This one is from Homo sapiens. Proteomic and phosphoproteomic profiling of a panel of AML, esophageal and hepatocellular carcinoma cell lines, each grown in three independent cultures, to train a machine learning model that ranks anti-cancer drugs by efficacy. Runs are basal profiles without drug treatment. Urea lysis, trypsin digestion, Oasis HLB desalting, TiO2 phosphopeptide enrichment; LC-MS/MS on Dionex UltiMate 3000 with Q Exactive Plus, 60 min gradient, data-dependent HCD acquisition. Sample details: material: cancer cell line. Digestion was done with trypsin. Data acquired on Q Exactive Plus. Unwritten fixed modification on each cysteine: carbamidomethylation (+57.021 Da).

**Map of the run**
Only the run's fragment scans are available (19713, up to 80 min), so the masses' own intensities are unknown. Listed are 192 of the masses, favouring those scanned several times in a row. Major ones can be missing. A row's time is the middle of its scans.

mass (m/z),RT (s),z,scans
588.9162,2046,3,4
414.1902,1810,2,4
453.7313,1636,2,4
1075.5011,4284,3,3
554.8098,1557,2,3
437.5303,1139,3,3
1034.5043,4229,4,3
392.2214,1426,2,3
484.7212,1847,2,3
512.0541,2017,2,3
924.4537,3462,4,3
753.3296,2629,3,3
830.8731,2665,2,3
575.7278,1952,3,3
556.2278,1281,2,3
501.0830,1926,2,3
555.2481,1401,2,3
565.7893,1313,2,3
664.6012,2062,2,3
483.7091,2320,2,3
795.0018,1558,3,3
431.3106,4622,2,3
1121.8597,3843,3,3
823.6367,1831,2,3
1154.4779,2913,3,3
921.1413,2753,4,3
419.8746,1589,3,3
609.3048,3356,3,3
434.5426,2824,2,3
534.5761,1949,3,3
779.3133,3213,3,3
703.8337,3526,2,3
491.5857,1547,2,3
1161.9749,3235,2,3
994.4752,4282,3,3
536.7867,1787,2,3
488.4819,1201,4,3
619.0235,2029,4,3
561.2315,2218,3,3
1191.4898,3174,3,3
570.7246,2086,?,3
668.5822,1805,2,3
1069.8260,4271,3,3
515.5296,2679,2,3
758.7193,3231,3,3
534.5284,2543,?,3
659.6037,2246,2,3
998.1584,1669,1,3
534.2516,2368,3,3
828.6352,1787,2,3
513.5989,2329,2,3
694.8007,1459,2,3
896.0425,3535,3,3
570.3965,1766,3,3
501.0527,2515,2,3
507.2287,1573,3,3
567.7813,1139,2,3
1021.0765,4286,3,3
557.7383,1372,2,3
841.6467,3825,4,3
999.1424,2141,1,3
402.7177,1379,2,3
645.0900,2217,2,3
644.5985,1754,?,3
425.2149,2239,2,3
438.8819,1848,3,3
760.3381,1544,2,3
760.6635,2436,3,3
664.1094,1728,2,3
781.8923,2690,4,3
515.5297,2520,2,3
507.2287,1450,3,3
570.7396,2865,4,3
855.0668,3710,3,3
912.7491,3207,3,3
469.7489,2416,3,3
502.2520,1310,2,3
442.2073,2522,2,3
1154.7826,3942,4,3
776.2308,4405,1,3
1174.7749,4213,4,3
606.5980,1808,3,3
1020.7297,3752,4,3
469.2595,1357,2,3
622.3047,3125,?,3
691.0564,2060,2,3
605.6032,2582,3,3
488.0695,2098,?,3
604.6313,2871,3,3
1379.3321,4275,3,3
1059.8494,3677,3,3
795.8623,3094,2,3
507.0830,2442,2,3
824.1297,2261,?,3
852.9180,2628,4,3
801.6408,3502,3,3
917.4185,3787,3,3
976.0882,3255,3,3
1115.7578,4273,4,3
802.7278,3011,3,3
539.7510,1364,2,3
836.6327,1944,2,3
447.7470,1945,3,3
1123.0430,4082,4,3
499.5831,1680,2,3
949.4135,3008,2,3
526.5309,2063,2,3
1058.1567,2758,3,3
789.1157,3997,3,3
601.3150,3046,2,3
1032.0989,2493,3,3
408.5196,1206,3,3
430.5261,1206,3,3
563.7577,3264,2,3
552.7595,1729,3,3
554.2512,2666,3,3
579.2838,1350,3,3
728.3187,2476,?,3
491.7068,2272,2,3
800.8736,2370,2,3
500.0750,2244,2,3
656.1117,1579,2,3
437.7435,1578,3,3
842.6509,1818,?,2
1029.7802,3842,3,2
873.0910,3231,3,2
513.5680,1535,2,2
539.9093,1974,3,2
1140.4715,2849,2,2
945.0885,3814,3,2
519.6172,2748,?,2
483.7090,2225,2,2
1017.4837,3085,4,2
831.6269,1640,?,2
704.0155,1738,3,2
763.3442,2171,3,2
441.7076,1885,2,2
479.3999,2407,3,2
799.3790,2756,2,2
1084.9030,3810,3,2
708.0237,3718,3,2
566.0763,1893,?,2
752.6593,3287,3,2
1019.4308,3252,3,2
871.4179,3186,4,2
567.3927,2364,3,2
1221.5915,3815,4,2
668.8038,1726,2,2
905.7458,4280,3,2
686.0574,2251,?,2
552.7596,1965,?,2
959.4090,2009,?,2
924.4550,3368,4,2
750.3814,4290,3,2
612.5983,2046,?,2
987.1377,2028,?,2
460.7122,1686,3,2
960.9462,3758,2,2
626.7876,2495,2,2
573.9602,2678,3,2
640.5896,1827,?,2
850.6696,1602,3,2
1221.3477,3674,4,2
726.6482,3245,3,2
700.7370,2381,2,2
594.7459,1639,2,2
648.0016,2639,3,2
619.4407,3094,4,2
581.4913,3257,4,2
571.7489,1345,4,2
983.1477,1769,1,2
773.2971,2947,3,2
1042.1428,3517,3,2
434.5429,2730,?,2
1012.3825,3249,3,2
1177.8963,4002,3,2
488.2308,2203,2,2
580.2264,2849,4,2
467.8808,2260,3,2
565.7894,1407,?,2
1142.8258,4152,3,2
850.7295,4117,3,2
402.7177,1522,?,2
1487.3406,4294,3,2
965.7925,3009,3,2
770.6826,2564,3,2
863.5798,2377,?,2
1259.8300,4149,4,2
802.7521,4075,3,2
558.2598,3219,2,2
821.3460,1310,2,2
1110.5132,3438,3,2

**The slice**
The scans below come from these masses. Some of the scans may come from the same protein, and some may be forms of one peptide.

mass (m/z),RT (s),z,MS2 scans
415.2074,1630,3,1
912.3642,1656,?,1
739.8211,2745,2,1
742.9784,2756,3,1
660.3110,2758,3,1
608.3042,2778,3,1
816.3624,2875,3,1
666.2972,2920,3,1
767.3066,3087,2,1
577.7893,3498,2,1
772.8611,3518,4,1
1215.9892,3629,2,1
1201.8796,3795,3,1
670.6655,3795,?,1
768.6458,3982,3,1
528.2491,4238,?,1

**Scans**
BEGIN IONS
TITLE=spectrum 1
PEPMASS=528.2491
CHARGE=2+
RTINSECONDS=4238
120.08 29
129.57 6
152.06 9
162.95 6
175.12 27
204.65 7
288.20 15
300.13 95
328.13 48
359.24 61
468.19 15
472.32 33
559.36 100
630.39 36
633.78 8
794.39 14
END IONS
Best candidate: [Gln->pyro-Glu]-QS[Phospho]FASLALR - confident
Protein: Ankyrin-3 (ANK3, Q12955)
Ion assignments:
120.08  F immonium
175.12  y1
288.20  y2
328.13  b3-H3PO4
359.24  y3
472.32  y4
559.36  y5
630.39  y6

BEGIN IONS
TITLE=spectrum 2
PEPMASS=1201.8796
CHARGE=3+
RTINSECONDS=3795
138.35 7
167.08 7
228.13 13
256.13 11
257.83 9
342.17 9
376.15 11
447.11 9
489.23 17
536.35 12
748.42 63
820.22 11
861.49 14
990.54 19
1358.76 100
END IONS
Best candidate: LNNSS[Phospho]PNSSGGVKEDCTASMEPSAIELPDYLIK - doubtful / LNNSSPNSSGGVKEDCTAS[Phospho]MEPSAIELPDYLIK - doubtful / LNNSSPNS[Phospho]SGGVKEDCTASMEPSAIELPDYLIK - doubtful / LNNSSPNSS[Phospho]GGVKEDCTASMEPSAIELPDYLIK - doubtful
Protein: RNA polymerase II elongation factor ELL2 (ELL2, O00472), if the peptide is right
Ion assignments for the leading candidate:
228.13  b2
256.13  int(PSA)
342.17  b3
376.15  int(PDY)
489.23  int(LPDY)
536.35  y4
748.42  y6
861.49  y7
990.54  y8
1358.76  y12

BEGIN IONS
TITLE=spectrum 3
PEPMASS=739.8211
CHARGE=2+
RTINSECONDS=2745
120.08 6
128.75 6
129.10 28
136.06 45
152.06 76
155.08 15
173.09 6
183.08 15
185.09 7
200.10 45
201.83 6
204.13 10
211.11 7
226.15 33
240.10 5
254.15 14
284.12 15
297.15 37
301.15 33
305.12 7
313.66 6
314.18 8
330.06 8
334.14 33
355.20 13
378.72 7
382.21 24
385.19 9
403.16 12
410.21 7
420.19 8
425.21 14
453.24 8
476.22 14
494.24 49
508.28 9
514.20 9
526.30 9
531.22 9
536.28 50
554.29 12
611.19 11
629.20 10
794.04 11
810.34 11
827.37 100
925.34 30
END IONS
Best candidate: QATPGVPAQQS[Phospho]PSM - fairly confident
Protein: Lysine-specific histone demethylase 1A (KDM1A, O60341)
Ion assignments:
155.08  int(PG)
173.09  int(AT)
183.08  b2-NH3
185.09  int(PS)
200.10  b2
254.15  int(PGV)
284.12  b3-NH3
297.15  int(PAQ)
301.15  b3
334.14  y3
355.20  int(TPGV)
403.16  y4-H3PO4
425.21  int(PAQQ)
526.30  a6
531.22  y5-H3PO4
536.28  b6-H2O
554.29  b6
611.19  y5-H2O
629.20  y5
827.37  y8-H3PO4
925.34  y8

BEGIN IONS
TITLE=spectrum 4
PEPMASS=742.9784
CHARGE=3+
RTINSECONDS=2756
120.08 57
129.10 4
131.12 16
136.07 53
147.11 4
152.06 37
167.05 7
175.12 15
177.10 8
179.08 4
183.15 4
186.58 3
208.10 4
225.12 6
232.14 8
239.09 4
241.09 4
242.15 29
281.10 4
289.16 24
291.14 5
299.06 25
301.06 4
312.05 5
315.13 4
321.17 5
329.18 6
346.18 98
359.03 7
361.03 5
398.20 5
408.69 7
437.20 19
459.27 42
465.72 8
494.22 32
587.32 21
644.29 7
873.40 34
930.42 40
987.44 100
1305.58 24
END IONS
Best candidate: LQSSSASYGGGFGGGS[Phospho]CQLGGGR - confident
Protein: Keratin, type I cytoskeletal 13 (KRT13, P13646) (or a close relative), a common contaminant
Ion assignments:
120.08  F immonium
175.12  y1
225.12  b2-NH3
232.14  y2
242.15  b2
289.16  y3
329.18  b3
346.18  y4
398.20  b4-H2O
408.69  y8-H3PO4(2+)
437.20  y9-H3PO4(2+)
459.27  y5
465.72  y10-H3PO4(2+)
494.22  y11-H3PO4(2+)
587.32  y6
644.29  b7-NH3
873.40  y9-H3PO4
930.42  y10-H3PO4
987.44  y11-H3PO4

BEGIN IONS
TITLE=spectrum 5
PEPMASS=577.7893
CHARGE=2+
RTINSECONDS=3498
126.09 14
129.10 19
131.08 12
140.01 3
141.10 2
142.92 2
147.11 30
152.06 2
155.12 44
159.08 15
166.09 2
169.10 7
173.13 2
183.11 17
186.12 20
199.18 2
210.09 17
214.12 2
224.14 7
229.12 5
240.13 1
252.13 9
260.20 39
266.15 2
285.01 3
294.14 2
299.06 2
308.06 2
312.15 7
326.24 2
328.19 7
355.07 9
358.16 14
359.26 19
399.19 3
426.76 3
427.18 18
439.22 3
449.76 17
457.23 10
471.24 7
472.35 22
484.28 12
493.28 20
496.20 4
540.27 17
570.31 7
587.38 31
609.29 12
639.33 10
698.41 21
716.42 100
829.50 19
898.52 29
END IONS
Best candidate: ASS[Phospho]LEDLVLK - confident
Protein: Superkiller complex protein 2 (SKIC2, Q15477)
Ion assignments:
129.10  y1-H2O
131.08  a2
147.11  y1
159.08  b2
229.12  int(DL)
260.20  y2
308.06  b3-H2O
326.24  int(LVL)
328.19  int(DLV)
358.16  int(LED)
359.26  y3
449.76  y8-H3PO4(2+)
457.23  int(EDLV)
471.24  int(LEDL)
472.35  y4
493.28  y9-H3PO4(2+)
587.38  y5
698.41  y6-H2O
716.42  y6
829.50  y7
898.52  y8-H3PO4

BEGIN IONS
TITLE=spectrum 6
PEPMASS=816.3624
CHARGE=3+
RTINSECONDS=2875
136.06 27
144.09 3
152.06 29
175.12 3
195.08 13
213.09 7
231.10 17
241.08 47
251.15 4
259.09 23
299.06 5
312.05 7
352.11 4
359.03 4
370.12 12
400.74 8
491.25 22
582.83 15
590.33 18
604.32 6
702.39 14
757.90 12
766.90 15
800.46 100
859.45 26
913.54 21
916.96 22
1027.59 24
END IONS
Best candidate: EEEEDGQEGS[Phospho]IHNLPLVTSQR - confident
Protein: WD repeat and HMG-box DNA-binding protein 1 (WDHD1, O75717)
Ion assignments:
175.12  y1
231.10  a2
241.08  b2-H2O
251.15  int(IH)
259.09  b2
370.12  b3-H2O
400.74  y7(2+)
491.25  y4
582.83  y10(2+)
590.33  y5
702.39  y13-H3PO4(2+)
766.90  y14-H3PO4(2+)
800.46  y7
859.45  y16-H3PO4(2+)
913.54  y8
916.96  y17-H3PO4(2+)
1027.59  y9

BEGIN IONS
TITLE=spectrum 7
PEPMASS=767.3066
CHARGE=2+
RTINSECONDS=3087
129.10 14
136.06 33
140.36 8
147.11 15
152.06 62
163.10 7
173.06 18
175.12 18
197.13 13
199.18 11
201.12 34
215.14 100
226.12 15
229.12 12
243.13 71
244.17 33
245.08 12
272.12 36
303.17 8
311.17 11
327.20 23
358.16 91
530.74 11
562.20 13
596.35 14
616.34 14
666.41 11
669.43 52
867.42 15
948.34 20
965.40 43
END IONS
Best candidate: LEDLDTCMMT[Phospho]PK - fairly confident
Protein: F-actin-uncapping protein LRRC16A (CARMIL1, Q5VZK9)
Ion assignments:
129.10  y1-H2O
147.11  y1
201.12  int(DL-CO)
215.14  a2
229.12  int(DL)
243.13  b2
244.17  y2
245.08  int(ED)
327.20  y3-H3PO4
358.16  b3
948.34  y7
965.40  y8-H3PO4

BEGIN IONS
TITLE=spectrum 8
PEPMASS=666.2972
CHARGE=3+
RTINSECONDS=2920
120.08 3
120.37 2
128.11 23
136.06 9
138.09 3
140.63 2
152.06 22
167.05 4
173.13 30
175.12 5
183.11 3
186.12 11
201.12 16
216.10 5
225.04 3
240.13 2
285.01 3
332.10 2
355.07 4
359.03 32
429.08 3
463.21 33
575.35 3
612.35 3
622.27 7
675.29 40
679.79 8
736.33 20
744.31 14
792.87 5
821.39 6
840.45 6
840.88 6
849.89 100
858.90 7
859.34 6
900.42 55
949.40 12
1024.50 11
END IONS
Best candidate: VTGGLLDRLDDS[Phospho]PDQCR - confident
Protein: Ankyrin-3 (ANK3, Q12955)
Ion assignments:
173.13  a2
175.12  y1
183.11  b2-H2O
201.12  b2
216.10  int(TGG)
240.13  b3-H2O
463.21  y3
622.27  y10-H3PO4(2+)
675.29  y5
679.79  y11-H3PO4(2+)
736.33  y12-H3PO4(2+)
744.31  y6-H3PO4
792.87  y13-H3PO4(2+)
821.39  y14-H3PO4(2+)
849.89  y15-H3PO4(2+)
859.34  y7-H3PO4
900.42  y16-H3PO4(2+)
949.40  y16(2+)

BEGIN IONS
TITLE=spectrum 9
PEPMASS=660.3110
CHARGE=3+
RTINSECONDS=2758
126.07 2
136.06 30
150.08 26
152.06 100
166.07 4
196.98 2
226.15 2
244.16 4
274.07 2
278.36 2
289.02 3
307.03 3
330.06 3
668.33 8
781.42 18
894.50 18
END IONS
Best candidate: SERPPTILMTEEPSS[Phospho]PK - leaning / SERPPTILMTEEPS[Phospho]SPK - doubtful / SERPPTILMT[Phospho]EEPSSPK - doubtful
Protein: F-actin-uncapping protein LRRC16A (CARMIL1, Q5VZK9)
Ion assignments for the leading candidate:
244.16  y2
668.33  b6
781.42  b7
894.50  b8

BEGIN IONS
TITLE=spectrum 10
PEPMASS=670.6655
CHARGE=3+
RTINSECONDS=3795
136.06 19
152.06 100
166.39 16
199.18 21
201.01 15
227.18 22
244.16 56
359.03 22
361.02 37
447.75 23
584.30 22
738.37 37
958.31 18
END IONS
Best candidate: ILESITVSSLMAT[Phospho]PQDPK - tentative
Protein: Inner centromere protein (INCENP, Q9NQS7), if the peptide is right
Ion assignments:
199.18  a2
227.18  b2
244.16  y2
584.30  y5
738.37  y7-H3PO4

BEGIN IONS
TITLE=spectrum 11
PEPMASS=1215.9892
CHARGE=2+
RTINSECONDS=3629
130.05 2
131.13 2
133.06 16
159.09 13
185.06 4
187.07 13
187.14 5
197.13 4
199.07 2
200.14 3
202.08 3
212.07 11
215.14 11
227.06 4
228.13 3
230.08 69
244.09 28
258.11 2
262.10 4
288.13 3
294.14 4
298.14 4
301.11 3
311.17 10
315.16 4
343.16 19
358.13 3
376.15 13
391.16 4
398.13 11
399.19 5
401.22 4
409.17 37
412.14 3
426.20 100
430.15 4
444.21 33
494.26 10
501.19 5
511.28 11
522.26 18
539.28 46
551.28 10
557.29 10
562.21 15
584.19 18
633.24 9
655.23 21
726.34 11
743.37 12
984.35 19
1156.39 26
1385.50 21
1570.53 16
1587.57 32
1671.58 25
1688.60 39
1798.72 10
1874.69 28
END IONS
Best candidate: DNLTLWTSDTQGDEAEAGEGGEN with a sodium ion in place of a proton (+21.982 Da); the site is not settled - fairly confident
Protein: 14-3-3 protein zeta/delta (YWHAZ, P63104)
Ion assignments:
133.06  y1
159.09  W immonium
187.07  int(GE)
200.14  int(NL-CO)
202.08  a2
212.07  b2-H2O
228.13  int(NL)
230.08  b2
244.09  y2-H2O
258.11  int(EAG)
262.10  y2
288.13  int(WT)
301.11  y3-H2O
315.16  a3
343.16  b3
358.13  y4-H2O
376.15  y4
401.22  int(TLW)
426.20  b4-H2O
444.21  b4
539.28  b5-H2O
557.29  b5
562.21  y6
633.24  y7
726.34  b6-NH3
743.37  b6
984.35  y10
1156.39  y12
1385.50  y14
1570.53  y16-NH3
1587.57  y16
1671.58  y17-NH3
1688.60  y17
1798.72  b16
1874.69  y18

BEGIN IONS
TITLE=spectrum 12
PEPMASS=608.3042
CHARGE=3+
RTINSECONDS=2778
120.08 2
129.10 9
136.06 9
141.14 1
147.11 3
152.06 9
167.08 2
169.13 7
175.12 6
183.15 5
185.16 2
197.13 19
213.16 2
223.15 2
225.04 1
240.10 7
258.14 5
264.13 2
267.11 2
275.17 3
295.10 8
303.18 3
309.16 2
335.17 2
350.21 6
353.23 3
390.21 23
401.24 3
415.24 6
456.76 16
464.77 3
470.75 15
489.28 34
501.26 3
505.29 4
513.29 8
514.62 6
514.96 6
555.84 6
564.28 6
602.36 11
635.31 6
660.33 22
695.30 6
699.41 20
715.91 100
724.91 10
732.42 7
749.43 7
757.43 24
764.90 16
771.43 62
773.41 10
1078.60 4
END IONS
Best candidate: LT[Phospho]PVRPAAAS[Phospho]PIVSGAR - confident
Protein: Lysine-specific demethylase 2A (KDM2A, Q9Y2K7)
Ion assignments:
175.12  y1
185.16  int(IV-CO)
197.13  b2-H3PO4
213.16  int(IV)
267.11  a2
295.10  b2
303.18  y3
350.21  y7(2+)
353.23  int(PVR)
390.21  y4
489.28  y5
602.36  y6
699.41  y7
715.91  y15-H3PO4(2+)
764.90  y15(2+)
1078.60  y12-H3PO4

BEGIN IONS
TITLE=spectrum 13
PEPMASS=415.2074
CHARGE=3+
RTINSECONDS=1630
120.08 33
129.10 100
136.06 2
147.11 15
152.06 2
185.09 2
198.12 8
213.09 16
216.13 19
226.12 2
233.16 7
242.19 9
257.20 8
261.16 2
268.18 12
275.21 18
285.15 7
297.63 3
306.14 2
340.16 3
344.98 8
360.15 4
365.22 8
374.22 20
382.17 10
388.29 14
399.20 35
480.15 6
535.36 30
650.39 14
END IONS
Best candidate: SKS[Phospho]NPDFLKK - leaning / S[Phospho]KSNPDFLKK - doubtful
Protein: Myosin phosphatase Rho-interacting protein (MPRIP, Q6WCQ1)
Ion assignments for the leading candidate:
120.08  F immonium
129.10  y1-H2O
147.11  y1
185.09  int(PD-CO)
198.12  b2-H2O
213.09  int(PD)
216.13  b2
233.16  int(FL-CO)
242.19  int(LK)
257.20  y2-H2O
261.16  int(FL)
268.18  y4(2+)
275.21  y2
285.15  b3-H3PO4
306.14  b6-H3PO4(2+)
360.15  int(PDF)
365.22  y6-H2O(2+)
374.22  y6(2+)
388.29  y3
399.20  b4-H3PO4
480.15  b4-NH3
535.36  y4
650.39  y5

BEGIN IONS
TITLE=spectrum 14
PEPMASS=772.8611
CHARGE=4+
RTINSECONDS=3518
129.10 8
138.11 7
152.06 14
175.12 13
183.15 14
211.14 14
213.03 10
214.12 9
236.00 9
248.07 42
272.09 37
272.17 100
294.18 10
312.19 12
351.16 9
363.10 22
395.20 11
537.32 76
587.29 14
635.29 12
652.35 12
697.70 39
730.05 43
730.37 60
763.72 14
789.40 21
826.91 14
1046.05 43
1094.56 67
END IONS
Best candidate: SCDEPLTPPPHSPTSMLQLIHDPVS[Phospho]PR - fairly confident
Protein: Lysine-specific demethylase 2A (KDM2A, Q9Y2K7)
Ion assignments:
175.12  y1
183.15  int(PL-CO)
211.14  int(PL)
248.07  b2
272.17  y2
294.18  int(PLT-H2O)
312.19  int(PLT)
363.10  b3
395.20  y7-H3PO4(2+)
537.32  y5-H3PO4
635.29  y5
652.35  y6-H3PO4
789.40  y7-H3PO4
1046.05  y19-H3PO4(2+)
1094.56  y20-H3PO4(2+)

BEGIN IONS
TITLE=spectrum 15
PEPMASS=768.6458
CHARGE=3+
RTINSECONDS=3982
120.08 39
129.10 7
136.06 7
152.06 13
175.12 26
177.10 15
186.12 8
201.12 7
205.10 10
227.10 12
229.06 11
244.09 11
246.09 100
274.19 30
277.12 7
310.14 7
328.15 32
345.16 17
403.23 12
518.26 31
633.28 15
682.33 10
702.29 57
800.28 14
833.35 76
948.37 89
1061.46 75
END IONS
Best candidate: MNVPETMNEVLDMS[Phospho]DDEVR - confident
Protein: Ankyrin-3 (ANK3, Q12955)
Ion assignments:
175.12  y1
227.10  int(PE)
229.06  b2-NH3
244.09  int(NE)
246.09  b2
274.19  y2
310.14  int(PET-H2O)
328.15  int(PET)
345.16  b3
403.23  y3
518.26  y4
633.28  y5
800.28  y6
833.35  y7-H3PO4
948.37  y8-H3PO4
1061.46  y9-H3PO4

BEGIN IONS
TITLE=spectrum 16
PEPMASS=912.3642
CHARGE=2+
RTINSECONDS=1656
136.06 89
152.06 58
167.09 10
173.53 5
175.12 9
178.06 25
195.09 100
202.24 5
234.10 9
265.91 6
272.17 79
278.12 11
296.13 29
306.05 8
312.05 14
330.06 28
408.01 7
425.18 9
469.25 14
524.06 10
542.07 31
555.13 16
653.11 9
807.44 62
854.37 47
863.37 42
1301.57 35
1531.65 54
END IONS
Best candidate: GHTESCSCPLQQS[Phospho]PR - confident
Protein: cGMP-specific 3',5'-cyclic phosphodiesterase (PDE5A, O76074)
Ion assignments:
167.09  a2
175.12  y1
195.09  b2
272.17  y2
278.12  b3-H2O
296.13  b3
425.18  b4
469.25  y4-H3PO4
807.44  y7-H3PO4
863.37  prec-H3PO4(2+)
1301.57  y11-H3PO4
1531.65  y13-H3PO4

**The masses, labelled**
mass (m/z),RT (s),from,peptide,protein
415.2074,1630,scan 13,SKS[Phospho]NPDFLKK (site uncertain),MPRIP
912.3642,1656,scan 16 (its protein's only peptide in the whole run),GHTESCSCPLQQS[Phospho]PR,PDE5A (rests on one peptide)
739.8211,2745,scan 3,QATPGVPAQQS[Phospho]PSM,KDM1A
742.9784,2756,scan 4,LQSSSASYGGGFGGGS[Phospho]CQLGGGR,"KRT13 (or a close relative), a contaminant"
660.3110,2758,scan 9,SERPPTILMTEEPSS[Phospho]PK (site uncertain),CARMIL1
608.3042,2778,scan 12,LT[Phospho]PVRPAAAS[Phospho]PIVSGAR,KDM2A
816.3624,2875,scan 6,EEEEDGQEGS[Phospho]IHNLPLVTSQR,WDHD1
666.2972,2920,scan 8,VTGGLLDRLDDS[Phospho]PDQCR,ANK3
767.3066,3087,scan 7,LEDLDTCMMT[Phospho]PK,CARMIL1
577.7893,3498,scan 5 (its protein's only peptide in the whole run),ASS[Phospho]LEDLVLK,SKIC2 (rests on one peptide)
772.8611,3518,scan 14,SCDEPLTPPPHSPTSMLQLIHDPVS[Phospho]PR,KDM2A
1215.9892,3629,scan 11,DNLTLWTSDTQGDEAEAGEGGEN + a sodium ion in place of a proton (+21.982 Da) (site open),YWHAZ
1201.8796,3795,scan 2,LNNSS[Phospho]PNSSGGVKEDCTASMEPSAIELPDYLIK (only a guess),"ELL2, if the peptide is right"
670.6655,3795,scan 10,ILESITVSSLMAT[Phospho]PQDPK (uncertain),"INCENP, if the peptide is right"
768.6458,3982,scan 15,MNVPETMNEVLDMS[Phospho]DDEVR,ANK3
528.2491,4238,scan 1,[Gln->pyro-Glu]-QS[Phospho]FASLALR,ANK3

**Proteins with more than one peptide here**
- Scans 1, 8 and 15: 3 peptides of Ankyrin-3 (ANK3, Q12955). These scans cover residues 834-852, 1458-1466 and 4218-4234 of its 4377 residues.
- Scans 7 and 9: 2 peptides of F-actin-uncapping protein LRRC16A (CARMIL1, Q5VZK9). These scans cover residues 907-918 and 1080-1096 of its 1371 residues.
- Scans 12 and 14: 2 peptides of Lysine-specific demethylase 2A (KDM2A, Q9Y2K7). These scans cover residues 549-565 and 707-733 of its 1162 residues.